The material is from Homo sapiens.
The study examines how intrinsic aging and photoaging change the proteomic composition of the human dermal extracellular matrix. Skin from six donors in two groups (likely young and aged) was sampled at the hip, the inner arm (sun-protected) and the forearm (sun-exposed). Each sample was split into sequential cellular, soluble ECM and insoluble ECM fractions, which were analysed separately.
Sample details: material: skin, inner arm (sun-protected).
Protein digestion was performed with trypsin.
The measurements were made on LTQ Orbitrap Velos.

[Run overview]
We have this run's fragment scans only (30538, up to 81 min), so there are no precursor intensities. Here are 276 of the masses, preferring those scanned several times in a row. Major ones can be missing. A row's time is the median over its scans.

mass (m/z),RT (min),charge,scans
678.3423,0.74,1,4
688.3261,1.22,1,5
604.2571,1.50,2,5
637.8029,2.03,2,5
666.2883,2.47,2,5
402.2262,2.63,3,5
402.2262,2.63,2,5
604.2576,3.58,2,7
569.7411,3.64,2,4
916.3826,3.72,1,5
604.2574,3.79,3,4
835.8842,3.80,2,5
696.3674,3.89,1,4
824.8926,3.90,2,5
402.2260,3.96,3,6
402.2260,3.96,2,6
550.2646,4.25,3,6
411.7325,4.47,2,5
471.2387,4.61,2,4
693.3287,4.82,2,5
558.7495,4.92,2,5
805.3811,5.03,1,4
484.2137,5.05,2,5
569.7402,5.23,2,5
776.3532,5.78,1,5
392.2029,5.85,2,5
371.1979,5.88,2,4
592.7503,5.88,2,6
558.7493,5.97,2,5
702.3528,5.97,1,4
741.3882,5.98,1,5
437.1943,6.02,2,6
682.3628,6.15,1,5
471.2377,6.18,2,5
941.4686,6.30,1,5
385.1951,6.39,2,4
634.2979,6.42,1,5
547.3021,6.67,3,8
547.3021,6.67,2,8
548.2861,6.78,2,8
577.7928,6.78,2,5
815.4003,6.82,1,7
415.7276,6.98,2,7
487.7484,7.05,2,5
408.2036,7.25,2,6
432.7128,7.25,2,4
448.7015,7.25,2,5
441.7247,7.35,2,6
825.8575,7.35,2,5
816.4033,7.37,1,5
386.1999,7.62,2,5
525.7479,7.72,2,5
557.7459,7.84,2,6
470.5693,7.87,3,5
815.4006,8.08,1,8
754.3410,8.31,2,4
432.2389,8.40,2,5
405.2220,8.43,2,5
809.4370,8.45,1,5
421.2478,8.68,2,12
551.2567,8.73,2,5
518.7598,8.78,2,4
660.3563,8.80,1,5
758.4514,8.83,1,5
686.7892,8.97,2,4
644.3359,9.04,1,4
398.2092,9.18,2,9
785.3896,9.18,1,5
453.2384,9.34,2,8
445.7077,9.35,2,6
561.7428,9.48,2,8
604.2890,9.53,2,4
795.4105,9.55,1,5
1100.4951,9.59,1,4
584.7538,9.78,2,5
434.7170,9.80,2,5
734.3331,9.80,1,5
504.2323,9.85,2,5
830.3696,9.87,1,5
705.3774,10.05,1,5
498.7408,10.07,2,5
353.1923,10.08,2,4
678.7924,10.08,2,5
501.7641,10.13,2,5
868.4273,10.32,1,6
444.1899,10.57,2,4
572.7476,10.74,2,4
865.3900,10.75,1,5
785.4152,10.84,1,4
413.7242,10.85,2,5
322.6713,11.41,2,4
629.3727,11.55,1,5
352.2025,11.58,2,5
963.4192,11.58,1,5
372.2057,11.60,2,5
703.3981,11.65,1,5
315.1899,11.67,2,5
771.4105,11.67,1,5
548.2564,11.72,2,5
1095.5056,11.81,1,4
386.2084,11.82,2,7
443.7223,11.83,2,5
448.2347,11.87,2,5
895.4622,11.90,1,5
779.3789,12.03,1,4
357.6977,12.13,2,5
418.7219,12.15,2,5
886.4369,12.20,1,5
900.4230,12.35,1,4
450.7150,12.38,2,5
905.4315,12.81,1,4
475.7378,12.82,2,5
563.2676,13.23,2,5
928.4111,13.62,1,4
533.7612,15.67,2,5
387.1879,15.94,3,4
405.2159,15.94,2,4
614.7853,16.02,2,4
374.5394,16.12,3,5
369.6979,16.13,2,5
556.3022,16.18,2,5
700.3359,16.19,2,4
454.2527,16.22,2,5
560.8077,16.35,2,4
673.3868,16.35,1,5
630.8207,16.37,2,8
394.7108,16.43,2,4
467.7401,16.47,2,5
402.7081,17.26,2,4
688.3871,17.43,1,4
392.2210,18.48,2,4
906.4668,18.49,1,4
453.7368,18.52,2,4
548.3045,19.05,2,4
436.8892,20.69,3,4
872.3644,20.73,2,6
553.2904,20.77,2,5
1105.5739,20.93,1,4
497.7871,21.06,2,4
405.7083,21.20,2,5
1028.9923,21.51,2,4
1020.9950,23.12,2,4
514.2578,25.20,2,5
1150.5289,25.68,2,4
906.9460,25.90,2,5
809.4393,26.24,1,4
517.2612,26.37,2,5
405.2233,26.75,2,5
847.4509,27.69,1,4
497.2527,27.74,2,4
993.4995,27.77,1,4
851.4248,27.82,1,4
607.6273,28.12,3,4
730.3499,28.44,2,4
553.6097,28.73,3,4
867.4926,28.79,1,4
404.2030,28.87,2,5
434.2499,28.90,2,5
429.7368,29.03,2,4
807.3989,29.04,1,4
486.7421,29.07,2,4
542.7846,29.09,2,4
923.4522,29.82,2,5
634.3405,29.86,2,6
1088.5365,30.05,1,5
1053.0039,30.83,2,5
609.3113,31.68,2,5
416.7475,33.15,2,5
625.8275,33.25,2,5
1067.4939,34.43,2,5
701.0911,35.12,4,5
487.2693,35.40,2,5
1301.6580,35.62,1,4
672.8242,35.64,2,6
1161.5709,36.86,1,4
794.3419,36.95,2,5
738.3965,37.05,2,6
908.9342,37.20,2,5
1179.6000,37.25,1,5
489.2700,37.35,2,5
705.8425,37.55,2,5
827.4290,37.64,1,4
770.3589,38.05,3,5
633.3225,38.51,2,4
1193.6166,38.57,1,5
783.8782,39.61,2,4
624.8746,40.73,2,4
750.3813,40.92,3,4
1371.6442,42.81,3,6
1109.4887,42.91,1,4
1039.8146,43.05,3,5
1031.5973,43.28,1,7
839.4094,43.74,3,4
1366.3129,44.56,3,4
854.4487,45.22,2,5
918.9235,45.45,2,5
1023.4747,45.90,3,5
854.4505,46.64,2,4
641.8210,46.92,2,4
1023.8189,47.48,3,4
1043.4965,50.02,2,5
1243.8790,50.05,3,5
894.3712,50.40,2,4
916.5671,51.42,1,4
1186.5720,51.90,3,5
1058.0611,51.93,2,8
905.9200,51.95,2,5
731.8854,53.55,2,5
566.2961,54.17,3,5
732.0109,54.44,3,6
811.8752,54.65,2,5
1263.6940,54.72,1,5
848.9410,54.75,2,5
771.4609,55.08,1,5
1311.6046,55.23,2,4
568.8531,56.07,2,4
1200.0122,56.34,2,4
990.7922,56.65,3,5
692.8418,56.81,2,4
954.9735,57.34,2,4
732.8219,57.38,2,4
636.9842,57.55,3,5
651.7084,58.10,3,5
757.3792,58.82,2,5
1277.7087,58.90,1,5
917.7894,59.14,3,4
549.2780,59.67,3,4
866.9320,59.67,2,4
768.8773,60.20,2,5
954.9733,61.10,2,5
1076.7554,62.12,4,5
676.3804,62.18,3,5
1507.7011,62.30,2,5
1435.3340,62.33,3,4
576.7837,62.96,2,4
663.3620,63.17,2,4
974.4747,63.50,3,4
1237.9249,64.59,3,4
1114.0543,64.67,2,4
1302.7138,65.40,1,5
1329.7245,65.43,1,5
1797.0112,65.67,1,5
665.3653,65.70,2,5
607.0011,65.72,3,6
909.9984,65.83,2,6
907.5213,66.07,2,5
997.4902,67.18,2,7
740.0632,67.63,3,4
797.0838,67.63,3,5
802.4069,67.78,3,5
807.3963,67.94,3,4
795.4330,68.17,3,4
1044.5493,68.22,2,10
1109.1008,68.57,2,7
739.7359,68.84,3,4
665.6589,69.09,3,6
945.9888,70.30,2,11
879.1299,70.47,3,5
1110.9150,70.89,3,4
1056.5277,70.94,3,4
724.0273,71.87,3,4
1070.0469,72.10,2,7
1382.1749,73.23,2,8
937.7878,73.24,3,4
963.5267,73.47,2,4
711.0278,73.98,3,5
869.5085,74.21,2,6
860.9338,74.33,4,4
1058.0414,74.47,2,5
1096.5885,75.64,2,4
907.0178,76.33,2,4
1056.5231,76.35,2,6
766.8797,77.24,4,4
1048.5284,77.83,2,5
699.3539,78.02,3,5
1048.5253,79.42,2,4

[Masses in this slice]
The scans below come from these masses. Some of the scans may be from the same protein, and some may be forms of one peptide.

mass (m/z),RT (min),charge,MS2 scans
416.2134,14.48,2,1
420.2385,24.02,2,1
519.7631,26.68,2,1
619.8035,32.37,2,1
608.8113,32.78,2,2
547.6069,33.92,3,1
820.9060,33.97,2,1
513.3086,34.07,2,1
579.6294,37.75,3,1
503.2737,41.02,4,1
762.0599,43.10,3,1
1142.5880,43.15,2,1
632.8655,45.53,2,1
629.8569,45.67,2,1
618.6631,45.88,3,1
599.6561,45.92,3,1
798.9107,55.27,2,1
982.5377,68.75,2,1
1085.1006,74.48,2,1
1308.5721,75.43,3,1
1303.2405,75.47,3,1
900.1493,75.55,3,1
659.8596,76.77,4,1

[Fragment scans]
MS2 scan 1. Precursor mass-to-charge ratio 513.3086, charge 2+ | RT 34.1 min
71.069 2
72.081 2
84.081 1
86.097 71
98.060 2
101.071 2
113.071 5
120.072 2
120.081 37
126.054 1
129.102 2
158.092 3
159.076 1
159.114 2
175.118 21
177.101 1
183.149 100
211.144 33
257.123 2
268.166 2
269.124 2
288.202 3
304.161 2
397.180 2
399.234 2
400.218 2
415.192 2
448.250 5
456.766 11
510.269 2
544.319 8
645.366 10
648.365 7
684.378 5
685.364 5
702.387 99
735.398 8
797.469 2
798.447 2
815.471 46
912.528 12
Call: LPIGTQQIR
Conf.: confident
Protein: Collagen alpha-3(VI) chain (COL6A3, P12111)
Peak identities:
71.069 2 unassigned
72.081 2 unassigned
84.081 1 unassigned
86.097 71 immonium L/I
98.060 2 unassigned
101.071 2 immonium Q
113.071 5 unassigned
120.072 2 unassigned
120.081 37 unassigned
126.054 1 unassigned
129.102 2 unassigned
158.092 3 y1-17
159.076 1 int(GT)
159.114 2 unassigned
175.118 21 y1
177.101 1 unassigned
183.149 100 a2
211.144 33 b2
257.123 2 int(QQ)
268.166 2 int(PIG)
269.124 2 unassigned
288.202 3 y2
304.161 2 unassigned
397.180 2 unassigned
399.234 2 y3-17
400.218 2 int(IGTQ)
415.192 2 int(GTQQ)
448.250 5 y8-17^2
456.766 11 y8^2
510.269 2 unassigned
544.319 8 y4
645.366 10 y5
648.365 7 unassigned
684.378 5 y6-18
685.364 5 y6-17
702.387 99 y6
735.398 8 unassigned
797.469 2 unassigned
798.447 2 y7-17
815.471 46 y7
912.528 12 y8

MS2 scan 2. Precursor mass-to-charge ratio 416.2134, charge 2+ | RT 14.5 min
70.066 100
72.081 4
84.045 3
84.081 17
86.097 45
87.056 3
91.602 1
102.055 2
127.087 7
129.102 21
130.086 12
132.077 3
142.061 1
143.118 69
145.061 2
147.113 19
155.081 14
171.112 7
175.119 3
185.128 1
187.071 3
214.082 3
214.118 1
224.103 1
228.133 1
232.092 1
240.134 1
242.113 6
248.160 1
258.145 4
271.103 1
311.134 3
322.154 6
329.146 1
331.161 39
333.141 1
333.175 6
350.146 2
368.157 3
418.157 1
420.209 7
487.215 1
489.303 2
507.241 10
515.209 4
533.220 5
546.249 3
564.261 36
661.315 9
Call: GLPGSSGEK
Conf.: confident
Protein: Collagen alpha-3(VI) chain (COL6A3, P12111)
Peak identities:
70.066 100 immonium P
72.081 4 unassigned
84.045 3 immonium E-18
84.081 17 immonium K-17
86.097 45 immonium L/I
87.056 3 unassigned
91.602 1 unassigned
102.055 2 immonium E
127.087 7 int(PG-28)
129.102 21 y1-18
130.086 12 y1-17
132.077 3 unassigned
142.061 1 unassigned
143.118 69 a2
145.061 2 int(GS)
147.113 19 y1
155.081 14 int(PG)
171.112 7 b2
175.119 3 unassigned
185.128 1 unassigned
187.071 3 int(GE)
214.082 3 int(GSS-18)
214.118 1 unassigned
224.103 1 int(PGS-18)
228.133 1 unassigned
232.092 1 int(GSS)
240.134 1 unassigned
242.113 6 int(PGS)
248.160 1 unassigned
258.145 4 y2-18
271.103 1 unassigned
311.134 3 unassigned
322.154 6 y7-18^2
329.146 1 int(PGSS)
331.161 39 y7^2
333.141 1 unassigned
333.175 6 y3
350.146 2 unassigned
368.157 3 unassigned
418.157 1 unassigned
420.209 7 y4
487.215 1 unassigned
489.303 2 unassigned
507.241 10 y5
515.209 4 int(PGSSGE)
533.220 5 unassigned
546.249 3 y6-18
564.261 36 y6
661.315 9 y7

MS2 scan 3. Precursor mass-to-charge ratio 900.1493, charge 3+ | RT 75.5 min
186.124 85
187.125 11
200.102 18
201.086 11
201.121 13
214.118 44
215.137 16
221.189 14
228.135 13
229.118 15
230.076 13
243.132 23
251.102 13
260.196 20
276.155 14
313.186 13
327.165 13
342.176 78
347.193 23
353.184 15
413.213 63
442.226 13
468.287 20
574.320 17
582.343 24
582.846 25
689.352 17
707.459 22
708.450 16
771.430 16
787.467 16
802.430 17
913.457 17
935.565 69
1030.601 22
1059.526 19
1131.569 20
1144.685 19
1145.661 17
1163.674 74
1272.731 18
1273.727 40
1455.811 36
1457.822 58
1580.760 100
Call: PLRLNLLDLDYELAEQLDNIAEK
Conf.: fairly confident
Protein: Collagen alpha-3(VI) chain (COL6A3, P12111)
Peak identities:
186.124 85 unassigned
187.125 11 unassigned
200.102 18 unassigned
201.086 11 unassigned
201.121 13 unassigned
214.118 44 unassigned
215.137 16 unassigned
221.189 14 unassigned
228.135 13 unassigned
229.118 15 unassigned
230.076 13 unassigned
243.132 23 unassigned
251.102 13 unassigned
260.196 20 unassigned
276.155 14 y2
313.186 13 unassigned
327.165 13 unassigned
342.176 78 unassigned
347.193 23 y3
353.184 15 unassigned
413.213 63 unassigned
442.226 13 int(LAEQ)
468.287 20 b8^2
574.320 17 y5
582.343 24 b10^2
582.846 25 b10^2 iso1
689.352 17 y6
707.459 22 b6
708.450 16 unassigned
771.430 16 unassigned
787.467 16 unassigned
802.430 17 y7
913.457 17 y8-17
935.565 69 b8
1030.601 22 unassigned
1059.526 19 y9
1131.569 20 unassigned
1144.685 19 unassigned
1145.661 17 b10-18
1163.674 74 b10
1272.731 18 unassigned
1273.727 40 unassigned
1455.811 36 unassigned
1457.822 58 unassigned
1580.760 100 unassigned

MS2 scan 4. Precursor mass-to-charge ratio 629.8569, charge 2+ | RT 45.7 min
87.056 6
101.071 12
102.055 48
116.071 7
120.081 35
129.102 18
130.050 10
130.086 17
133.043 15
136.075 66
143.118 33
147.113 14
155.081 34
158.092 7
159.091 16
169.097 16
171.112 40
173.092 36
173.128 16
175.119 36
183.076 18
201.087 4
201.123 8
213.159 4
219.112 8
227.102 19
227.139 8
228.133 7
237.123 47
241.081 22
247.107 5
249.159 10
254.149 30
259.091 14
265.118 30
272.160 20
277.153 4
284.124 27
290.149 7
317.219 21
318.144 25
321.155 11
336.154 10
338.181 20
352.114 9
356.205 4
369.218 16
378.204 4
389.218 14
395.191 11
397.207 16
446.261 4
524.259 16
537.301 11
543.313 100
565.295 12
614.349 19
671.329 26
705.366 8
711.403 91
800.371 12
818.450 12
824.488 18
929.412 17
Call: VATYLPAPEGLK
Conf.: confident
Protein: Tenascin (TNC, P24821)
Peak identities:
87.056 6 unassigned
101.071 12 unassigned
102.055 48 immonium E
116.071 7 unassigned
120.081 35 unassigned
129.102 18 y1-18
130.050 10 unassigned
130.086 17 y1-17
133.043 15 unassigned
136.075 66 immonium Y
143.118 33 a2
147.113 14 y1
155.081 34 unassigned
158.092 7 unassigned
159.091 16 unassigned
169.097 16 unassigned
171.112 40 b2
173.092 36 unassigned
173.128 16 unassigned
175.119 36 unassigned
183.076 18 unassigned
201.087 4 unassigned
201.123 8 unassigned
213.159 4 unassigned
219.112 8 unassigned
227.102 19 unassigned
227.139 8 unassigned
228.133 7 unassigned
237.123 47 unassigned
241.081 22 unassigned
247.107 5 unassigned
249.159 10 unassigned
254.149 30 b3-18
259.091 14 unassigned
265.118 30 unassigned
272.160 20 b3
277.153 4 unassigned
284.124 27 int(PEG)
290.149 7 unassigned
317.219 21 y3
318.144 25 int(ATY-18)
321.155 11 unassigned
336.154 10 int(ATY)
338.181 20 unassigned
352.114 9 unassigned
356.205 4 y7^2
369.218 16 unassigned
378.204 4 int(TYL)
389.218 14 unassigned
395.191 11 int(PAPE)
397.207 16 int(PEGL)
446.261 4 y4
524.259 16 unassigned
537.301 11 unassigned
543.313 100 y5
565.295 12 int(PAPEGL)
614.349 19 y6
671.329 26 unassigned
705.366 8 unassigned
711.403 91 y7
800.371 12 unassigned
818.450 12 unassigned
824.488 18 y8
929.412 17 unassigned

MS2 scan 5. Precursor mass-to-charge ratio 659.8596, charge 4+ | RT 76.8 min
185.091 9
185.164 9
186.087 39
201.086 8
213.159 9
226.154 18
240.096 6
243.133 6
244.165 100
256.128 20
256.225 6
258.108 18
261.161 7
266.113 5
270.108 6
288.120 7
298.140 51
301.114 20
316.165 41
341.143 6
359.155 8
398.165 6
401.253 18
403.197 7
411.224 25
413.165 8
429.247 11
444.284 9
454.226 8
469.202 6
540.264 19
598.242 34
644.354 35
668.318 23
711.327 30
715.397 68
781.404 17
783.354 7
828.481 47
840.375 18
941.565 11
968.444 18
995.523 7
Call: NADPAELEQIVLSPAFILAAESLPK
Conf.: confident
Protein: Collagen alpha-3(VI) chain (COL6A3, P12111)
Peak identities:
185.091 9 int(SP)
185.164 9 int(IV-28)
186.087 39 b2
201.086 8 int(AE)
213.159 9 int(IV)
226.154 18 y2-18
240.096 6 int(EQ-18)
243.133 6 int(EL)
244.165 100 y2
256.128 20 int(SPA)
256.225 6 unassigned
258.108 18 int(EQ)
261.161 7 int(FI)
266.113 5 unassigned
270.108 6 int(AES-18)
288.120 7 int(AES)
298.140 51 int(PAE)
301.114 20 b3
316.165 41 int(PAF)
341.143 6 unassigned
359.155 8 int(AAES)
398.165 6 b4
401.253 18 unassigned
403.197 7 int(SPAF)
411.224 25 int(PAEL)
413.165 8 int(DPAE)
429.247 11 int(PAFI)
444.284 9 y4
454.226 8 unassigned
469.202 6 b5
540.264 19 int(PAELE)
598.242 34 b6
644.354 35 y6
668.318 23 unassigned
711.327 30 b7
715.397 68 y7
781.404 17 unassigned
783.354 7 unassigned
828.481 47 y8
840.375 18 b8
941.565 11 y9
968.444 18 unassigned
995.523 7 unassigned

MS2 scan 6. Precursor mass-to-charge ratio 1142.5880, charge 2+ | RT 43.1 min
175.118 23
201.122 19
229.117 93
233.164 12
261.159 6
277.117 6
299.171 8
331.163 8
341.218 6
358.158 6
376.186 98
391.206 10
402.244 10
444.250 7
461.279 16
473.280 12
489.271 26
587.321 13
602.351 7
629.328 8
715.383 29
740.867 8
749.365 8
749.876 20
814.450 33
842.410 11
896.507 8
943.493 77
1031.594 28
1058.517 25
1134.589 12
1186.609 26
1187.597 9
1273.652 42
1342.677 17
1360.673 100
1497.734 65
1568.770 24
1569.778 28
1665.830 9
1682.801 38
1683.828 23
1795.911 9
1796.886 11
Call: VEFLLNAHSSKDEVQNAVQR
Conf.: confident
Protein: Collagen alpha-3(VI) chain (COL6A3, P12111)
Peak identities:
175.118 23 y1
201.122 19 a2
229.117 93 b2
233.164 12 int(FL-28)
261.159 6 int(FL)
277.117 6 int(EF)
299.171 8 int(LNA)
331.163 8 unassigned
341.218 6 int(LLN)
358.158 6 unassigned
376.186 98 b3
391.206 10 unassigned
402.244 10 y3
444.250 7 unassigned
461.279 16 unassigned
473.280 12 y4
489.271 26 b4
587.321 13 y5
602.351 7 b5
629.328 8 unassigned
715.383 29 y6
740.867 8 unassigned
749.365 8 y13^2
749.876 20 unassigned
814.450 33 y7
842.410 11 unassigned
896.507 8 unassigned
943.493 77 y8
1031.594 28 unassigned
1058.517 25 y9
1134.589 12 unassigned
1186.609 26 y10
1187.597 9 unassigned
1273.652 42 y11
1342.677 17 y12-18
1360.673 100 y12
1497.734 65 y13
1568.770 24 y14
1569.778 28 b14
1665.830 9 unassigned
1682.801 38 y15
1683.828 23 unassigned
1795.911 9 y16
1796.886 11 unassigned

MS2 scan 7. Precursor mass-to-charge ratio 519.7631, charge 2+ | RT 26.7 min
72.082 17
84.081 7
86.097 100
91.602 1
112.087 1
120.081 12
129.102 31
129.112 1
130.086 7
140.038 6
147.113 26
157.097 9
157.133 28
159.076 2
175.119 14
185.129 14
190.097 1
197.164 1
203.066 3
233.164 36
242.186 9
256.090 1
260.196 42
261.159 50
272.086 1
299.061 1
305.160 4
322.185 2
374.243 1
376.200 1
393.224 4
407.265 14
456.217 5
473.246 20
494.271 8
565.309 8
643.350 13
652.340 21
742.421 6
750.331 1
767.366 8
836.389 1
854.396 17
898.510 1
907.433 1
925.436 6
Call: IASN(+0.98)SATAFR
Conf.: confident
Protein: Collagen alpha-3(VI) chain (COL6A3, P12111)
Peak identities:
72.082 17 unassigned
84.081 7 unassigned
86.097 100 immonium L/I
91.602 1 unassigned
112.087 1 immonium R-17
120.081 12 immonium F
129.102 31 unassigned
129.112 1 immonium R
130.086 7 unassigned
140.038 6 unassigned
147.113 26 unassigned
157.097 9 unassigned
157.133 28 a2
159.076 2 int(AS)
175.119 14 y1
185.129 14 b2
190.097 1 unassigned
197.164 1 unassigned
203.066 3 int(SN(+0.98))
233.164 36 unassigned
242.186 9 unassigned
256.090 1 unassigned
260.196 42 unassigned
261.159 50 unassigned
272.086 1 unassigned
299.061 1 unassigned
305.160 4 y2-17
322.185 2 y2
374.243 1 unassigned
376.200 1 y3-17
393.224 4 y3
407.265 14 unassigned
456.217 5 unassigned
473.246 20 unassigned
494.271 8 y4
565.309 8 y5
643.350 13 unassigned
652.340 21 y6
742.421 6 unassigned
750.331 1 unassigned
767.366 8 y7
836.389 1 y8-18
854.396 17 y8
898.510 1 unassigned
907.433 1 y9-18
925.436 6 y9

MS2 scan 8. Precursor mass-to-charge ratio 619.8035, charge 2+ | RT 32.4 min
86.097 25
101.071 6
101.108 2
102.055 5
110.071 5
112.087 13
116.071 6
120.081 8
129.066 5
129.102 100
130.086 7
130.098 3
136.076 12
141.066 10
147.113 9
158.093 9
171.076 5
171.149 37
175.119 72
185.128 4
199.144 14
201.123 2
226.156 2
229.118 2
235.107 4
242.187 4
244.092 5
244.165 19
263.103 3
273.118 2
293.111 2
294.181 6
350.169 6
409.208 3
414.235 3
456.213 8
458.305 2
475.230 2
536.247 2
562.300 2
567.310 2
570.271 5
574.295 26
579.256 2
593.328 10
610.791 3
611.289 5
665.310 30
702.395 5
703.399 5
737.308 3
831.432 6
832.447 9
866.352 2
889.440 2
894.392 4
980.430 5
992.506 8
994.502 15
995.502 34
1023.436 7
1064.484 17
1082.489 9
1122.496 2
Call: VVESLDVGQDR with a sodium ion in place of a proton (+21.982 Da); the site is not settled
Conf.: fairly confident
Protein: Collagen alpha-3(VI) chain (COL6A3, P12111)
Peak identities:
86.097 25 immonium L/I
101.071 6 immonium Q
101.108 2 unassigned
102.055 5 unassigned
110.071 5 unassigned
112.087 13 immonium R-17
116.071 6 unassigned
120.081 8 unassigned
129.066 5 unassigned
129.102 100 unassigned
130.086 7 unassigned
130.098 3 unassigned
136.076 12 unassigned
141.066 10 unassigned
147.113 9 unassigned
158.093 9 y1-17
171.076 5 unassigned
171.149 37 a2
175.119 72 y1
185.128 4 unassigned
199.144 14 b2
201.123 2 int(SL)
226.156 2 unassigned
229.118 2 int(LD)
235.107 4 unassigned
242.187 4 unassigned
244.092 5 int(QD)
244.165 19 unassigned
263.103 3 unassigned
273.118 2 y2-17
293.111 2 unassigned
294.181 6 unassigned
350.169 6 b3
409.208 3 unassigned
414.235 3 unassigned
456.213 8 unassigned
458.305 2 unassigned
475.230 2 y4
536.247 2 unassigned
562.300 2 unassigned
567.310 2 unassigned
570.271 5 y10^2
574.295 26 y5
579.256 2 unassigned
593.328 10 unassigned
610.791 3 prec-18^2
611.289 5 prec-17^2
665.310 30 b6
702.395 5 unassigned
703.399 5 unassigned
737.308 3 unassigned
831.432 6 unassigned
832.447 9 unassigned
866.352 2 unassigned
889.440 2 y8
894.392 4 unassigned
980.430 5 unassigned
992.506 8 unassigned
994.502 15 unassigned
995.502 34 unassigned
1023.436 7 y9-17
1064.484 17 b10
1082.489 9 unassigned
1122.496 2 y10-17

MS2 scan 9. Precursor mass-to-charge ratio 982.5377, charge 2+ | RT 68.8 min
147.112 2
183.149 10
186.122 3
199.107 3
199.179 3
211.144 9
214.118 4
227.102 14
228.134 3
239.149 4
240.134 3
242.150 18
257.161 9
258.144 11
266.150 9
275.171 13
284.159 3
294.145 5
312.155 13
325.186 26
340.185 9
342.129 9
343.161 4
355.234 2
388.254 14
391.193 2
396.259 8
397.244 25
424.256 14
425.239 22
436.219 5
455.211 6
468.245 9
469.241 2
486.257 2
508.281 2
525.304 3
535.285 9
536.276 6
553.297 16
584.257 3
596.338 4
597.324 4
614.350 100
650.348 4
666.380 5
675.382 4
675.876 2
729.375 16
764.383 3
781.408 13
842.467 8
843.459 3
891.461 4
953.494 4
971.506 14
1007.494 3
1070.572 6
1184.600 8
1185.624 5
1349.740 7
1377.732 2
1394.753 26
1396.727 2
Call: no confident match

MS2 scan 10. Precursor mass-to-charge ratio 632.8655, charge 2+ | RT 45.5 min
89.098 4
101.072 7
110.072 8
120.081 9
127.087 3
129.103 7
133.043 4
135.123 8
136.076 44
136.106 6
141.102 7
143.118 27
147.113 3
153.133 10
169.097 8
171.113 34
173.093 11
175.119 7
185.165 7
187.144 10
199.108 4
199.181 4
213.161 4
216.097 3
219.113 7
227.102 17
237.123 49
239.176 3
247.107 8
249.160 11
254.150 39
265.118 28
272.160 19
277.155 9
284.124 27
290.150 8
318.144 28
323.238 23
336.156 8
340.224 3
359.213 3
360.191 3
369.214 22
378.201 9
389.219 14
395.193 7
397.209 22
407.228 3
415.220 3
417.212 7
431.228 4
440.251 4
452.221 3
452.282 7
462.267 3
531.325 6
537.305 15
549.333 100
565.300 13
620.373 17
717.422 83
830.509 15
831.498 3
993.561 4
Relative to scan 4, this peptide measures about 6.02 Da heavier. Recurring here: scan 4's b2 and b3. Moved by the same mass: scan 4's y1 to 153.133, y3 to 323.238, y4 to 452.282, y5 to 549.333, y6 to 620.373.
Call: VATYLPAPEGLK(+6.02)
Conf.: confident
Protein: Tenascin (TNC, P24821)
Peak identities:
89.098 4 unassigned
101.072 7 unassigned
110.072 8 unassigned
120.081 9 unassigned
127.087 3 unassigned
129.103 7 unassigned
133.043 4 unassigned
135.123 8 y1-18
136.076 44 immonium Y
136.106 6 y1-17
141.102 7 int(PA-28)
143.118 27 a2
147.113 3 unassigned
153.133 10 y1
169.097 8 int(PA)
171.113 34 b2
173.093 11 int(AT)
175.119 7 unassigned
185.165 7 unassigned
187.144 10 unassigned
199.108 4 int(PE-28)
199.181 4 unassigned
213.161 4 unassigned
216.097 3 unassigned
219.113 7 unassigned
227.102 17 int(PE)
237.123 49 int(TY-28)
239.176 3 unassigned
247.107 8 int(TY-18)
249.160 11 int(YL-28)
254.150 39 b3-18
265.118 28 int(TY)
272.160 19 b3
277.155 9 int(YL)
284.124 27 int(PEG)
290.150 8 unassigned
318.144 28 int(ATY-18)
323.238 23 y3
336.156 8 int(ATY)
340.224 3 unassigned
359.213 3 y7^2
360.191 3 int(TYL-18)
369.214 22 unassigned
378.201 9 int(TYL)
389.219 14 unassigned
395.193 7 int(PAPE)
397.209 22 int(PEGL)
407.228 3 unassigned
415.220 3 unassigned
417.212 7 b4-18
431.228 4 unassigned
440.251 4 unassigned
452.221 3 unassigned
452.282 7 y4
462.267 3 unassigned
531.325 6 y5-18
537.305 15 unassigned
549.333 100 y5
565.300 13 int(PAPEGL)
620.373 17 y6
717.422 83 y7
830.509 15 y8
831.498 3 unassigned
993.561 4 y9

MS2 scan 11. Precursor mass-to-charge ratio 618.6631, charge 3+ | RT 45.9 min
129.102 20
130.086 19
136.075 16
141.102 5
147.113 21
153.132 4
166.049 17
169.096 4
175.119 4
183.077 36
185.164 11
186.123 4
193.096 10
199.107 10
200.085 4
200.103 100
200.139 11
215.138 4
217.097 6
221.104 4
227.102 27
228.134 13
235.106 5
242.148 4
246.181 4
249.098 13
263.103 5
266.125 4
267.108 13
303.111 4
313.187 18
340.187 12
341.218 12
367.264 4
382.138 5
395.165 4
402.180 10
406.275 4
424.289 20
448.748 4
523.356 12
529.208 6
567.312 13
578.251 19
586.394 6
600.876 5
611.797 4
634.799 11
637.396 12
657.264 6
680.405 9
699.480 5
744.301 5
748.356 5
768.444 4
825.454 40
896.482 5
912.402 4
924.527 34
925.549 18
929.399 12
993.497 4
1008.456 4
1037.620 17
Call: FDEHQSK(+57.02)PEILNLVK
Conf.: leaning
Protein: Collagen alpha-3(VI) chain (COL6A3, P12111), if the peptide is right
Peak identities:
129.102 20 y1-18
130.086 19 y1-17
136.075 16 unassigned
141.102 5 unassigned
147.113 21 y1
153.132 4 unassigned
166.049 17 unassigned
169.096 4 unassigned
175.119 4 unassigned
183.077 36 unassigned
185.164 11 unassigned
186.123 4 unassigned
193.096 10 unassigned
199.107 10 unassigned
200.085 4 unassigned
200.103 100 unassigned
200.139 11 unassigned
215.138 4 unassigned
217.097 6 unassigned
221.104 4 unassigned
227.102 27 unassigned
228.134 13 unassigned
235.106 5 a2
242.148 4 unassigned
246.181 4 y2
249.098 13 unassigned
263.103 5 b2
266.125 4 unassigned
267.108 13 unassigned
303.111 4 unassigned
313.187 18 unassigned
340.187 12 unassigned
341.218 12 unassigned
367.264 4 unassigned
382.138 5 unassigned
395.165 4 unassigned
402.180 10 unassigned
406.275 4 unassigned
424.289 20 unassigned
448.748 4 unassigned
523.356 12 unassigned
529.208 6 b4
567.312 13 unassigned
578.251 19 b9^2
586.394 6 y5
600.876 5 unassigned
611.797 4 unassigned
634.799 11 b10^2
637.396 12 unassigned
657.264 6 b5
680.405 9 unassigned
699.480 5 y6
744.301 5 b6
748.356 5 b12^2
768.444 4 unassigned
825.454 40 unassigned
896.482 5 unassigned
912.402 4 b7-17
924.527 34 unassigned
925.549 18 unassigned
929.399 12 b7
993.497 4 unassigned
1008.456 4 b8-18
1037.620 17 unassigned

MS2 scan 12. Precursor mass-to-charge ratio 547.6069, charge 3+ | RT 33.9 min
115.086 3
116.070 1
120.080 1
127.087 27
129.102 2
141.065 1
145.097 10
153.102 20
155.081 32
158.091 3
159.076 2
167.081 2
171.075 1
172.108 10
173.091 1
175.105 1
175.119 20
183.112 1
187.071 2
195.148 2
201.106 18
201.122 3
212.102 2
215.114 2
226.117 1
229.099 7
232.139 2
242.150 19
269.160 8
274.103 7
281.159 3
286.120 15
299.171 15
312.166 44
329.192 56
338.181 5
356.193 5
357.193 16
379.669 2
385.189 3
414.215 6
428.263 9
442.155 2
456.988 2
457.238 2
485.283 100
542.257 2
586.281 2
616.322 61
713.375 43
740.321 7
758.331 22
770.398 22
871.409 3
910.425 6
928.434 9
Call: GP(+15.99)KGETGDLGPMGVPGR
Conf.: leaning
Protein: Collagen alpha-3(VI) chain (COL6A3, P12111), if the peptide is right
Peak identities:
115.086 3 unassigned
116.070 1 unassigned
120.080 1 unassigned
127.087 27 int(GP-28)
129.102 2 unassigned
141.065 1 int(TG-18)
145.097 10 unassigned
153.102 20 unassigned
155.081 32 int(GP)
158.091 3 y1-17
159.076 2 int(TG)
167.081 2 unassigned
171.075 1 b2
172.108 10 unassigned
173.091 1 unassigned
175.105 1 unassigned
175.119 20 y1
183.112 1 unassigned
187.071 2 int(GE)
195.148 2 unassigned
201.106 18 int(PM-28)
201.122 3 unassigned
212.102 2 unassigned
215.114 2 y2-17
226.117 1 unassigned
229.099 7 int(PM)
232.139 2 y2
242.150 19 int(P(+15.99)K)
269.160 8 unassigned
274.103 7 int(TGD)
281.159 3 b3-18
286.120 15 int(GPM)
299.171 15 b3
312.166 44 y3-17
329.192 56 y3
338.181 5 b4-18
356.193 5 b4
357.193 16 y7^2
379.669 2 b8^2
385.189 3 int(PMGV)
414.215 6 unassigned
428.263 9 y4
442.155 2 unassigned
456.988 2 unassigned
457.238 2 unassigned
485.283 100 y5
542.257 2 unassigned
586.281 2 b6
616.322 61 y6
713.375 43 y7
740.321 7 b8-18
758.331 22 b8
770.398 22 y8
871.409 3 b9
910.425 6 b10-18
928.434 9 b10

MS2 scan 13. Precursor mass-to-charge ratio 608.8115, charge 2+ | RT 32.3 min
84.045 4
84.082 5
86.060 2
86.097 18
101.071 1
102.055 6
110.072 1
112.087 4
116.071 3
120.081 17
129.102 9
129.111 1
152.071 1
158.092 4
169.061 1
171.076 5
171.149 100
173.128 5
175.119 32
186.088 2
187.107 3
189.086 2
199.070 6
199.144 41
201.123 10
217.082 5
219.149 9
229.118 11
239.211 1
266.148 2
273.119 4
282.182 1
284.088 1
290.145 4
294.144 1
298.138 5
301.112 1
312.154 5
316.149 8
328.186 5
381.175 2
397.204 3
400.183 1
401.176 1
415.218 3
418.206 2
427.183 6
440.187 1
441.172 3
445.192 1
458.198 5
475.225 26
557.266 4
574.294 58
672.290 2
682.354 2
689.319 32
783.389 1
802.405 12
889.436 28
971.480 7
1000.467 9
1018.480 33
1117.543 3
Compared with scan 8, this peptide measures about 21.98 Da lighter. Shared peaks include that scan's b2, y1, y4, y5 and y8. Shifted by that mass: that scan's b3 to 328.186.
Call: VVESLDVGQDR
Conf.: confident
Protein: Collagen alpha-3(VI) chain (COL6A3, P12111)
Peak identities:
84.045 4 immonium E-18
84.082 5 unassigned
86.060 2 unassigned
86.097 18 immonium L/I
101.071 1 immonium Q
102.055 6 immonium E
110.072 1 unassigned
112.087 4 immonium R-17
116.071 3 unassigned
120.081 17 unassigned
129.102 9 unassigned
129.111 1 unassigned
152.071 1 unassigned
158.092 4 y1-17
169.061 1 unassigned
171.076 5 unassigned
171.149 100 a2
173.128 5 int(SL-28)
175.119 32 y1
186.088 2 int(GQ)
187.107 3 unassigned
189.086 2 int(ES-28)
199.070 6 int(ES-18)
199.144 41 b2
201.123 10 int(SL)
217.082 5 int(ES)
219.149 9 unassigned
229.118 11 int(VE)
239.211 1 unassigned
266.148 2 unassigned
273.119 4 y2-17
282.182 1 unassigned
284.088 1 unassigned
290.145 4 y2
294.144 1 unassigned
298.138 5 int(VES-18)
301.112 1 int(GQD)
312.154 5 unassigned
316.149 8 int(VES)
328.186 5 b3
381.175 2 unassigned
397.204 3 b4-18
400.183 1 int(DVGQ)
401.176 1 y3-17
415.218 3 b4
418.206 2 y3
427.183 6 unassigned
440.187 1 unassigned
441.172 3 unassigned
445.192 1 int(ESLD)
458.198 5 y4-17
475.225 26 y4
557.266 4 y5-17
574.294 58 y5
672.290 2 y6-17
682.354 2 unassigned
689.319 32 y6
783.389 1 unassigned
802.405 12 y7
889.436 28 y8
971.480 7 unassigned
1000.467 9 y9-18
1018.480 33 y9
1117.543 3 y10

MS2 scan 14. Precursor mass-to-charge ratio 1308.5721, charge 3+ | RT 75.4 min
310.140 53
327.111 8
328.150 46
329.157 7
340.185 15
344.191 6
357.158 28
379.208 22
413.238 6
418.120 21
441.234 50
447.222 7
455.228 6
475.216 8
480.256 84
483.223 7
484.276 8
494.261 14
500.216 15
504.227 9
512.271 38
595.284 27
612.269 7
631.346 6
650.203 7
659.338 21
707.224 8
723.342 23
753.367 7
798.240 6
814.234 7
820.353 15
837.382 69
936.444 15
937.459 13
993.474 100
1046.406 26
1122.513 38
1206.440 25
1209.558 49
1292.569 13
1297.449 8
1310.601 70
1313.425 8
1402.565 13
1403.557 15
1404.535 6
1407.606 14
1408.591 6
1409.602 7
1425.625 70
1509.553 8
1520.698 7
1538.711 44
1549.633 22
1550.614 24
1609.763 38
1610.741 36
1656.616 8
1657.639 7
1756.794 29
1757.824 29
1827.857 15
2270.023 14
Call: C(+57.02)PC(+57.02)C(+57.02)YGPLEC(+57.02)P(+15.99)VFPTELAFALDTSEGVNQDTFGR
Conf.: tentative
Alternative assignments: C(+57.02)PC(+57.02)C(+57.02)YGP(+15.99)LEC(+57.02)PVFPTELAFALDTSEGVNQDTFGR (doubtful); C(+57.02)PC(+57.02)C(+57.02)YGPLEC(+57.02)PVFP(+15.99)TELAFALDTSEGVNQDTFGR (doubtful)
Protein: Collagen alpha-3(VI) chain (COL6A3, P12111), if the peptide is right
Peak identities for the leading candidate:
310.140 53 int(PTE-18)
327.111 8 unassigned
328.150 46 int(PTE)
329.157 7 unassigned
340.185 15 int(PLE)
344.191 6 unassigned
357.158 28 unassigned
379.208 22 y3
413.238 6 unassigned
418.120 21 b3
441.234 50 int(PTEL)
447.222 7 int(FALD)
455.228 6 unassigned
475.216 8 int(FPTE)
480.256 84 y4
483.223 7 unassigned
484.276 8 unassigned
494.261 14 unassigned
500.216 15 int(PLEC(+57.02))
504.227 9 unassigned
512.271 38 int(PTELA)
595.284 27 y5
612.269 7 unassigned
631.346 6 unassigned
650.203 7 unassigned
659.338 21 int(PTELAF)
707.224 8 unassigned
723.342 23 y6
753.367 7 unassigned
798.240 6 b6
814.234 7 unassigned
820.353 15 y7-17
837.382 69 y7
936.444 15 y8
937.459 13 unassigned
993.474 100 y9
1046.406 26 unassigned
1122.513 38 y10
1206.440 25 unassigned
1209.558 49 y11
1292.569 13 y12-18
1297.449 8 b10
1310.601 70 y12
1313.425 8 unassigned
1402.565 13 unassigned
1403.557 15 unassigned
1404.535 6 unassigned
1407.606 14 y13-18
1408.591 6 y13-17
1409.602 7 y13-17 iso1
1425.625 70 y13
1509.553 8 b12
1520.698 7 y14-18
1538.711 44 y14
1549.633 22 unassigned
1550.614 24 unassigned
1609.763 38 y15
1610.741 36 unassigned
1656.616 8 b13
1657.639 7 unassigned
1756.794 29 y16
1757.824 29 unassigned
1827.857 15 y17
2270.023 14 unassigned

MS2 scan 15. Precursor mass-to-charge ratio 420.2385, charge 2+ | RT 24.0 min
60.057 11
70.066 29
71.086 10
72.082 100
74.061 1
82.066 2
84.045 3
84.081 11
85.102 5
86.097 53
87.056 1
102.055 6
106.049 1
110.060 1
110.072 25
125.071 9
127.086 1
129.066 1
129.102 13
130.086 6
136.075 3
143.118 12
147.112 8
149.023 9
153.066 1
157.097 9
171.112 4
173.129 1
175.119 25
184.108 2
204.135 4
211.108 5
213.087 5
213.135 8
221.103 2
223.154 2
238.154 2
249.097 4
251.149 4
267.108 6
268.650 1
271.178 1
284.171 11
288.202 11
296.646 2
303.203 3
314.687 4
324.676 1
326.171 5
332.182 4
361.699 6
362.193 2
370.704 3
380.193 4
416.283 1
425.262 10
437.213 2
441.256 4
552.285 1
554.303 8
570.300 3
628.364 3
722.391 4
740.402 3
Call: VGLEH(+15.99)LR
Conf.: doubtful
Protein: Collagen alpha-3(VI) chain (COL6A3, P12111), if the peptide is right
Peak identities:
60.057 11 unassigned
70.066 29 unassigned
71.086 10 unassigned
72.082 100 immonium V
74.061 1 unassigned
82.066 2 unassigned
84.045 3 immonium E-18
84.081 11 unassigned
85.102 5 unassigned
86.097 53 immonium L/I
87.056 1 unassigned
102.055 6 immonium E
106.049 1 unassigned
110.060 1 unassigned
110.072 25 immonium H
125.071 9 unassigned
127.086 1 unassigned
129.066 1 unassigned
129.102 13 a2
130.086 6 unassigned
136.075 3 unassigned
143.118 12 int(GL-28)
147.112 8 unassigned
149.023 9 unassigned
153.066 1 unassigned
157.097 9 b2
171.112 4 int(GL)
173.129 1 unassigned
175.119 25 y1
184.108 2 unassigned
204.135 4 unassigned
211.108 5 unassigned
213.087 5 unassigned
213.135 8 unassigned
221.103 2 unassigned
223.154 2 unassigned
238.154 2 unassigned
249.097 4 unassigned
251.149 4 unassigned
267.108 6 unassigned
268.650 1 unassigned
271.178 1 y2-17
284.171 11 unassigned
288.202 11 y2
296.646 2 unassigned
303.203 3 unassigned
314.687 4 unassigned
324.676 1 unassigned
326.171 5 unassigned
332.182 4 unassigned
361.699 6 y6-18^2
362.193 2 y6-17^2
370.704 3 y6^2
380.193 4 unassigned
416.283 1 unassigned
425.262 10 unassigned
437.213 2 unassigned
441.256 4 y3
552.285 1 y4-18
554.303 8 unassigned
570.300 3 y4
628.364 3 unassigned
722.391 4 y6-18
740.402 3 y6

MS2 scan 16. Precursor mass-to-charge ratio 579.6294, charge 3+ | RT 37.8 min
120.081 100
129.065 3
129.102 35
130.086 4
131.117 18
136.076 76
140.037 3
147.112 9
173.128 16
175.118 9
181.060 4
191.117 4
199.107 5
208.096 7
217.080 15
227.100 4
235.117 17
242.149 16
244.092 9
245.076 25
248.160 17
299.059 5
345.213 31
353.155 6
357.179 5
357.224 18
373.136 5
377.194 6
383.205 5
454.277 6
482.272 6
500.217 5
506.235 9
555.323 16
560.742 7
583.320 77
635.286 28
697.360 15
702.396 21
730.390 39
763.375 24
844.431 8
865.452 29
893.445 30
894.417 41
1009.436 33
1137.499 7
Call: TVRPEFYFNTHPTK
Conf.: confident
Protein: Collagen alpha-3(VI) chain (COL6A3, P12111)
Peak identities:
120.081 100 immonium F
129.065 3 unassigned
129.102 35 y1-18
130.086 4 y1-17
131.117 18 unassigned
136.076 76 immonium Y
140.037 3 unassigned
147.112 9 y1
173.128 16 a2
175.118 9 unassigned
181.060 4 unassigned
191.117 4 unassigned
199.107 5 int(PT)
208.096 7 unassigned
217.080 15 unassigned
227.100 4 int(PE)
235.117 17 int(HP)
242.149 16 unassigned
244.092 9 unassigned
245.076 25 unassigned
248.160 17 y2
299.059 5 unassigned
345.213 31 y3
353.155 6 int(NTH)
357.179 5 unassigned
357.224 18 b3
373.136 5 unassigned
377.194 6 unassigned
383.205 5 int(RPE)
454.277 6 b4
482.272 6 y4
500.217 5 unassigned
506.235 9 unassigned
555.323 16 a5
560.742 7 unassigned
583.320 77 b5
635.286 28 unassigned
697.360 15 y6
702.396 21 a6
730.390 39 b6
763.375 24 unassigned
844.431 8 y7
865.452 29 a7
893.445 30 b7
894.417 41 unassigned
1009.436 33 unassigned
1137.499 7 unassigned

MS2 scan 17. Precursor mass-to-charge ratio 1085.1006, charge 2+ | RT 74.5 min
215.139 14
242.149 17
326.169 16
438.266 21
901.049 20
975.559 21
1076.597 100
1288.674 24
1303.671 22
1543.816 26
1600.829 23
Call: QLTLLGGPTPN(+0.98)TGAALEFVLR
Conf.: fairly confident
Protein: Collagen alpha-3(VI) chain (COL6A3, P12111)
Peak identities:
215.139 14 int(LT)
242.149 17 b2
326.169 16 b3-17
438.266 21 b4-18
901.049 20 unassigned
975.559 21 y9
1076.597 100 y10
1288.674 24 y12
1303.671 22 unassigned
1543.816 26 y15
1600.829 23 y16

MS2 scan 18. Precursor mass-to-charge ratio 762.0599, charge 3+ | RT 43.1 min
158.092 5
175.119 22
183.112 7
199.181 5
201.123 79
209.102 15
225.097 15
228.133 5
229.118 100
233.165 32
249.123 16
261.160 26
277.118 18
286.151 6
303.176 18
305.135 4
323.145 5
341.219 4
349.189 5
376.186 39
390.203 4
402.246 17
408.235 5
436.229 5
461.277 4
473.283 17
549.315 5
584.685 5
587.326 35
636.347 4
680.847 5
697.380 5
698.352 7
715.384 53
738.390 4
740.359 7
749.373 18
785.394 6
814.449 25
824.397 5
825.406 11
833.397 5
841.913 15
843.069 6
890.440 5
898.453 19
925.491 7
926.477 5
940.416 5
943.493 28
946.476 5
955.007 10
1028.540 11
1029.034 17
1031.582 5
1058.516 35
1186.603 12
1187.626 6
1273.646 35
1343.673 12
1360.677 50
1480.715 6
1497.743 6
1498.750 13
Same neutral mass as scan 6, in a different charge state and at about the same time. Shared peaks include scan 6's y7, y8, y9, y10, y11, y12, y13 and y13^2.
Call: VEFLLNAHSSKDEVQNAVQR
Conf.: confident
Protein: Collagen alpha-3(VI) chain (COL6A3, P12111)
Peak identities:
158.092 5 y1-17
175.119 22 y1
183.112 7 unassigned
199.181 5 unassigned
201.123 79 a2
209.102 15 int(AH)
225.097 15 int(HS)
228.133 5 int(LN)
229.118 100 b2
233.165 32 int(FL-28)
249.123 16 int(EF-28)
261.160 26 int(FL)
277.118 18 int(EF)
286.151 6 y2-17
303.176 18 y2
305.135 4 unassigned
323.145 5 int(NAH)
341.219 4 int(LLN)
349.189 5 unassigned
376.186 39 b3
390.203 4 int(EFL)
402.246 17 y3
408.235 5 unassigned
436.229 5 int(LNAH)
461.277 4 unassigned
473.283 17 y4
549.315 5 unassigned
584.685 5 unassigned
587.326 35 y5
636.347 4 unassigned
680.847 5 y12^2
697.380 5 unassigned
698.352 7 y6-17
715.384 53 y6
738.390 4 unassigned
740.359 7 y13-18^2
749.373 18 y13^2
785.394 6 b14^2
814.449 25 y7
824.397 5 unassigned
825.406 11 unassigned
833.397 5 y15-17^2
841.913 15 y15^2
843.069 6 unassigned
890.440 5 unassigned
898.453 19 y16^2
925.491 7 y8-18
926.477 5 y8-17
940.416 5 unassigned
943.493 28 y8
946.476 5 y17-17^2
955.007 10 y17^2
1028.540 11 y18^2
1029.034 17 y18^2 iso1
1031.582 5 unassigned
1058.516 35 y9
1186.603 12 y10
1187.626 6 unassigned
1273.646 35 y11
1343.673 12 unassigned
1360.677 50 y12
1480.715 6 y13-17
1497.743 6 y13
1498.750 13 unassigned

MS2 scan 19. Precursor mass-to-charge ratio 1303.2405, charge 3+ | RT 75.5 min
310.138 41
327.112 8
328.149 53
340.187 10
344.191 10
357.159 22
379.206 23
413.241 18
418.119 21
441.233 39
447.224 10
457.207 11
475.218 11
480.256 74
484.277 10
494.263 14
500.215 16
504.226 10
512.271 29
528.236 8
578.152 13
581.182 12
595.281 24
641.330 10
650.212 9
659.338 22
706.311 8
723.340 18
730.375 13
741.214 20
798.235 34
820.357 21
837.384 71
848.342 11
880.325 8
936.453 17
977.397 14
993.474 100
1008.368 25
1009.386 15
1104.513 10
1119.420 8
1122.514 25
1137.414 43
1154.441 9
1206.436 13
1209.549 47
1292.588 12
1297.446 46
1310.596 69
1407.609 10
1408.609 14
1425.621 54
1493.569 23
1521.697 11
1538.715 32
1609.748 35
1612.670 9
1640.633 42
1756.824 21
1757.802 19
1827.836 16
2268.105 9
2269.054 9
Call: C(+57.02)PC(+57.02)C(+57.02)YGPLEC(+57.02)PVFPTELAFALDTSEGVNQDTFGR
Conf.: confident
Protein: Collagen alpha-3(VI) chain (COL6A3, P12111)
Peak identities:
310.138 41 int(PTE-18)
327.112 8 unassigned
328.149 53 int(PTE)
340.187 10 int(PLE)
344.191 10 unassigned
357.159 22 int(C(+57.02)PV)
379.206 23 y3
413.241 18 unassigned
418.119 21 b3
441.233 39 int(PTEL)
447.224 10 int(FALD)
457.207 11 unassigned
475.218 11 int(FPTE)
480.256 74 y4
484.277 10 unassigned
494.263 14 unassigned
500.215 16 int(PLEC(+57.02))
504.226 10 int(C(+57.02)PVF)
512.271 29 int(PTELA)
528.236 8 unassigned
578.152 13 b4
581.182 12 int(PC(+57.02)C(+57.02)Y)
595.281 24 y5
641.330 10 unassigned
650.212 9 unassigned
659.338 22 int(PTELAF)
706.311 8 y6-17
723.340 18 y6
730.375 13 unassigned
741.214 20 b5
798.235 34 b6
820.357 21 y7-17
837.384 71 y7
848.342 11 unassigned
880.325 8 unassigned
936.453 17 y8
977.397 14 unassigned
993.474 100 y9
1008.368 25 b8
1009.386 15 unassigned
1104.513 10 y10-18
1119.420 8 unassigned
1122.514 25 y10
1137.414 43 b9
1154.441 9 unassigned
1206.436 13 unassigned
1209.549 47 y11
1292.588 12 y12-18
1297.446 46 b10
1310.596 69 y12
1407.609 10 y13-18
1408.609 14 y13-18 iso1
1425.621 54 y13
1493.569 23 b12
1521.697 11 unassigned
1538.715 32 y14
1609.748 35 y15
1612.670 9 unassigned
1640.633 42 b13
1756.824 21 y16
1757.802 19 unassigned
1827.836 16 y17
2268.105 9 unassigned
2269.054 9 unassigned

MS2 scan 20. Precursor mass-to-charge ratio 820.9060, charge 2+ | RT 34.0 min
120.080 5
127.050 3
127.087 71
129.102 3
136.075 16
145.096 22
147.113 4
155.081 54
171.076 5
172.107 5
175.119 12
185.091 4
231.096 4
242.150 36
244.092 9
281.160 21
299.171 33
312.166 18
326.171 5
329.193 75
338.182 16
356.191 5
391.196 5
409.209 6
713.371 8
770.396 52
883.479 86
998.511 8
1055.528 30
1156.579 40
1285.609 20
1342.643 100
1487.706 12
Call: GP(+15.99)KGETGDLGPMGVPGR
Conf.: leaning
Protein: Collagen alpha-3(VI) chain (COL6A3, P12111), if the peptide is right
Peak identities:
120.080 5 unassigned
127.050 3 unassigned
127.087 71 int(GP-28)
129.102 3 unassigned
136.075 16 unassigned
145.096 22 unassigned
147.113 4 unassigned
155.081 54 int(GP)
171.076 5 b2
172.107 5 unassigned
175.119 12 y1
185.091 4 unassigned
231.096 4 int(ET)
242.150 36 int(P(+15.99)K)
244.092 9 unassigned
281.160 21 b3-18
299.171 33 b3
312.166 18 y3-17
326.171 5 unassigned
329.193 75 y3
338.182 16 b4-18
356.191 5 b4
391.196 5 unassigned
409.209 6 unassigned
713.371 8 y7
770.396 52 y8
883.479 86 y9
998.511 8 y10
1055.528 30 y11
1156.579 40 y12
1285.609 20 y13
1342.643 100 y14
1487.706 12 unassigned

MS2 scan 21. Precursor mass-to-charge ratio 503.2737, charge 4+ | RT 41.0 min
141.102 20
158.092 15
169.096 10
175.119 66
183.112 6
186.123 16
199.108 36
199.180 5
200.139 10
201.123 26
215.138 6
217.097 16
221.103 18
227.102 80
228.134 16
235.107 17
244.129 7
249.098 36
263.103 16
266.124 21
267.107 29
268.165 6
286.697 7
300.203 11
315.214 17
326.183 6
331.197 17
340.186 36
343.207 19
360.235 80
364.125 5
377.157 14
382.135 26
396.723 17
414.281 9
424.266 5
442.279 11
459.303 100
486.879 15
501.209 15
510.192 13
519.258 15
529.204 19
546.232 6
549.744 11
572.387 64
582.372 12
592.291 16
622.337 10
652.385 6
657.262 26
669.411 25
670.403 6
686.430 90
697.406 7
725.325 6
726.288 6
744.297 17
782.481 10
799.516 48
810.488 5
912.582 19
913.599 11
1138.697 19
Call: FDEHQSKPEILNLVK(+57.02)R
Conf.: fairly confident
Protein: Collagen alpha-3(VI) chain (COL6A3, P12111)
Peak identities:
141.102 20 unassigned
158.092 15 y1-17
169.096 10 unassigned
175.119 66 y1
183.112 6 unassigned
186.123 16 unassigned
199.108 36 int(PE-28)
199.180 5 unassigned
200.139 10 int(LN-28)
201.123 26 unassigned
215.138 6 unassigned
217.097 16 unassigned
221.103 18 unassigned
227.102 80 int(PE)
228.134 16 int(LN)
235.107 17 a2
244.129 7 unassigned
249.098 36 int(EH-18)
263.103 16 b2
266.124 21 int(HQ)
267.107 29 int(EH)
268.165 6 unassigned
286.697 7 y4^2
300.203 11 unassigned
315.214 17 unassigned
326.183 6 unassigned
331.197 17 unassigned
340.186 36 int(PEI)
343.207 19 y2-17
360.235 80 y2
364.125 5 int(DEH-18)
377.157 14 unassigned
382.135 26 int(DEH)
396.723 17 unassigned
414.281 9 unassigned
424.266 5 unassigned
442.279 11 y3-17
459.303 100 y3
486.879 15 unassigned
501.209 15 a4
510.192 13 int(DEHQ)
519.258 15 unassigned
529.204 19 b4
546.232 6 unassigned
549.744 11 b9^2
572.387 64 y4
582.372 12 unassigned
592.291 16 unassigned
622.337 10 unassigned
652.385 6 unassigned
657.262 26 b5
669.411 25 unassigned
670.403 6 unassigned
686.430 90 y5
697.406 7 unassigned
725.325 6 unassigned
726.288 6 b6-18
744.297 17 b6
782.481 10 y6-17
799.516 48 y6
810.488 5 unassigned
912.582 19 unassigned
913.599 11 unassigned
1138.697 19 y9

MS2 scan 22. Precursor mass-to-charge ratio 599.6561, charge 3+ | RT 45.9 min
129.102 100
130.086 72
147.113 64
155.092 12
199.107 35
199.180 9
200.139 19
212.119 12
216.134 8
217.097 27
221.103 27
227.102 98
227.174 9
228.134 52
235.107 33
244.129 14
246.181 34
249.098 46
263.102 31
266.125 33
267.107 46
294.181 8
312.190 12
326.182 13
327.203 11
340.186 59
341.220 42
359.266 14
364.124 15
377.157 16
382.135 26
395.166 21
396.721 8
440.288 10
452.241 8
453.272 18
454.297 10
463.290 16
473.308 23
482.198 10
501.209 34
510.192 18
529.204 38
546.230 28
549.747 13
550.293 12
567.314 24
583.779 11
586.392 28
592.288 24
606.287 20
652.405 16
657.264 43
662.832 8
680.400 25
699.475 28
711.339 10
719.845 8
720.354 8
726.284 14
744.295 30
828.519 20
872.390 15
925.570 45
Relative to scan 21, the neutral mass is about 213.12 Da lighter. Shared peaks include that scan's b2, b4, b5, b6 and b9^2. Moved by the same mass: scan 21's y2 to 147.113 (y1 here), y3 to 246.181 (y2 here), y4 to 359.266 (y3 here), y5 to 473.308 (y4 here), y6 to 586.392 (y5 here).
Call: FDEHQSKPEILNLVK
Conf.: confident
Protein: Collagen alpha-3(VI) chain (COL6A3, P12111)
Peak identities:
129.102 100 y1-18
130.086 72 y1-17
147.113 64 y1
155.092 12 unassigned
199.107 35 unassigned
199.180 9 unassigned
200.139 19 unassigned
212.119 12 unassigned
216.134 8 unassigned
217.097 27 unassigned
221.103 27 unassigned
227.102 98 unassigned
227.174 9 unassigned
228.134 52 unassigned
235.107 33 a2
244.129 14 unassigned
246.181 34 y2
249.098 46 unassigned
263.102 31 b2
266.125 33 unassigned
267.107 46 unassigned
294.181 8 unassigned
312.190 12 unassigned
326.182 13 unassigned
327.203 11 int(NLV)
340.186 59 int(PEI)
341.220 42 int(ILN)
359.266 14 y3
364.124 15 int(DEH-18)
377.157 16 int(EHQ-18)
382.135 26 int(DEH)
395.166 21 int(EHQ)
396.721 8 unassigned
440.288 10 int(LNLV)
452.241 8 unassigned
453.272 18 int(PEIL)
454.297 10 unassigned
463.290 16 y8^2
473.308 23 y4
482.198 10 int(EHQS)
501.209 34 a4
510.192 18 int(DEHQ)
529.204 38 b4
546.230 28 unassigned
549.747 13 b9^2
550.293 12 unassigned
567.314 24 int(PEILN)
583.779 11 unassigned
586.392 28 y5
592.288 24 unassigned
606.287 20 b10^2
652.405 16 unassigned
657.264 43 b5
662.832 8 b11^2
680.400 25 int(PEILNL)
699.475 28 y6
711.339 10 b12-17^2
719.845 8 b12^2
720.354 8 unassigned
726.284 14 b6-18
744.295 30 b6
828.519 20 y7
872.390 15 b7
925.570 45 y8

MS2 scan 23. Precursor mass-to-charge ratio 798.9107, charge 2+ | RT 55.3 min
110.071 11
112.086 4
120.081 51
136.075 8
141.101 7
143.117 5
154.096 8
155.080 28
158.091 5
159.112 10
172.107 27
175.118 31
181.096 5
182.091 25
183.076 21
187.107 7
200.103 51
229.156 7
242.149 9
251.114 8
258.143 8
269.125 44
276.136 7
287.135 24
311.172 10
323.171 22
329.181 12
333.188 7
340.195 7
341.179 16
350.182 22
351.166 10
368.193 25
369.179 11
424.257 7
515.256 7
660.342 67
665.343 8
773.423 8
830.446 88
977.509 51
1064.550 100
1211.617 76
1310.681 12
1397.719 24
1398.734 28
Call: QASVFSFGLGAQAASR
Conf.: confident
Protein: Collagen alpha-3(VI) chain (COL6A3, P12111)
Peak identities:
110.071 11 unassigned
112.086 4 immonium R-17
120.081 51 immonium F
136.075 8 unassigned
141.101 7 unassigned
143.117 5 unassigned
154.096 8 unassigned
155.080 28 unassigned
158.091 5 y1-17
159.112 10 int(SV-28)
172.107 27 a2
175.118 31 y1
181.096 5 unassigned
182.091 25 b2-18
183.076 21 b2-17
187.107 7 int(SV)
200.103 51 b2
229.156 7 unassigned
242.149 9 int(LGA)
251.114 8 unassigned
258.143 8 int(ASV)
269.125 44 b3-18
276.136 7 unassigned
287.135 24 b3
311.172 10 unassigned
323.171 22 unassigned
329.181 12 unassigned
333.188 7 y3
340.195 7 unassigned
341.179 16 unassigned
350.182 22 unassigned
351.166 10 unassigned
368.193 25 b4-18
369.179 11 b4-17
424.257 7 unassigned
515.256 7 b5-18
660.342 67 y7
665.343 8 unassigned
773.423 8 y8
830.446 88 y9
977.509 51 y10
1064.550 100 y11
1211.617 76 y12
1310.681 12 y13
1397.719 24 y14
1398.734 28 y14 iso1

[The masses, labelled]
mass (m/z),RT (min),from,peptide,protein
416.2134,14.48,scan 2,GLPGSSGEK,COL6A3
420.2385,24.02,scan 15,VGLEH(+15.99)LR (only a guess),"COL6A3, if the peptide is right"
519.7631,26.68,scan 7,IASN(+0.98)SATAFR,COL6A3
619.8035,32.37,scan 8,"VVESLDVGQDR, carrying a sodium ion in place of a proton (+21.982 Da) at an undetermined site",COL6A3
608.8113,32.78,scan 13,VVESLDVGQDR,COL6A3
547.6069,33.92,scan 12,GP(+15.99)KGETGDLGPMGVPGR (uncertain),"COL6A3, if the peptide is right"
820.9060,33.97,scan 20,GP(+15.99)KGETGDLGPMGVPGR (uncertain),"COL6A3, if the peptide is right"
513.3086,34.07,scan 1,LPIGTQQIR,COL6A3
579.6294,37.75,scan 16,TVRPEFYFNTHPTK,COL6A3
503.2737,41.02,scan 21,FDEHQSKPEILNLVK(+57.02)R,COL6A3
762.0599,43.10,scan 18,VEFLLNAHSSKDEVQNAVQR,COL6A3
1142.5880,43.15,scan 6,VEFLLNAHSSKDEVQNAVQR,COL6A3
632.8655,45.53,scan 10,VATYLPAPEGLK(+6.02),TNC
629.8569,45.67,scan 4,VATYLPAPEGLK,TNC
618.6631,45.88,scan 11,FDEHQSK(+57.02)PEILNLVK (uncertain),"COL6A3, if the peptide is right"
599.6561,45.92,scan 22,FDEHQSKPEILNLVK,COL6A3
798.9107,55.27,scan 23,QASVFSFGLGAQAASR,COL6A3
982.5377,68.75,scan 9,no label,-
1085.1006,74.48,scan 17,QLTLLGGPTPN(+0.98)TGAALEFVLR,COL6A3
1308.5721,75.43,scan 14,C(+57.02)PC(+57.02)C(+57.02)YGPLEC(+57.02)P(+15.99)VFPTELAFALDTSEGVNQDTFGR (only a guess),"COL6A3, if the peptide is right"
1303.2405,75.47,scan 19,C(+57.02)PC(+57.02)C(+57.02)YGPLEC(+57.02)PVFPTELAFALDTSEGVNQDTFGR,COL6A3
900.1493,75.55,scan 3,PLRLNLLDLDYELAEQLDNIAEK,COL6A3
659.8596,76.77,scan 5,NADPAELEQIVLSPAFILAAESLPK,COL6A3

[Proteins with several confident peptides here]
- Scans 1, 2, 3, 5, 6, 7, 8, 13, 16, 17, 18, 19, 21, 22 and 23: 13 peptides of Collagen alpha-3(VI) chain (COL6A3, P12111). These scans cover residues 272-280, 371-386, 492-505, 890-905, 977-1001, 1054-1064, 1097-1117, 1282-1301, 1789-1798, 2005-2027, 2122-2130 and 2387-2420 of its 3177 residues. Scans 11, 12, 14, 15 and 20 may belong here too.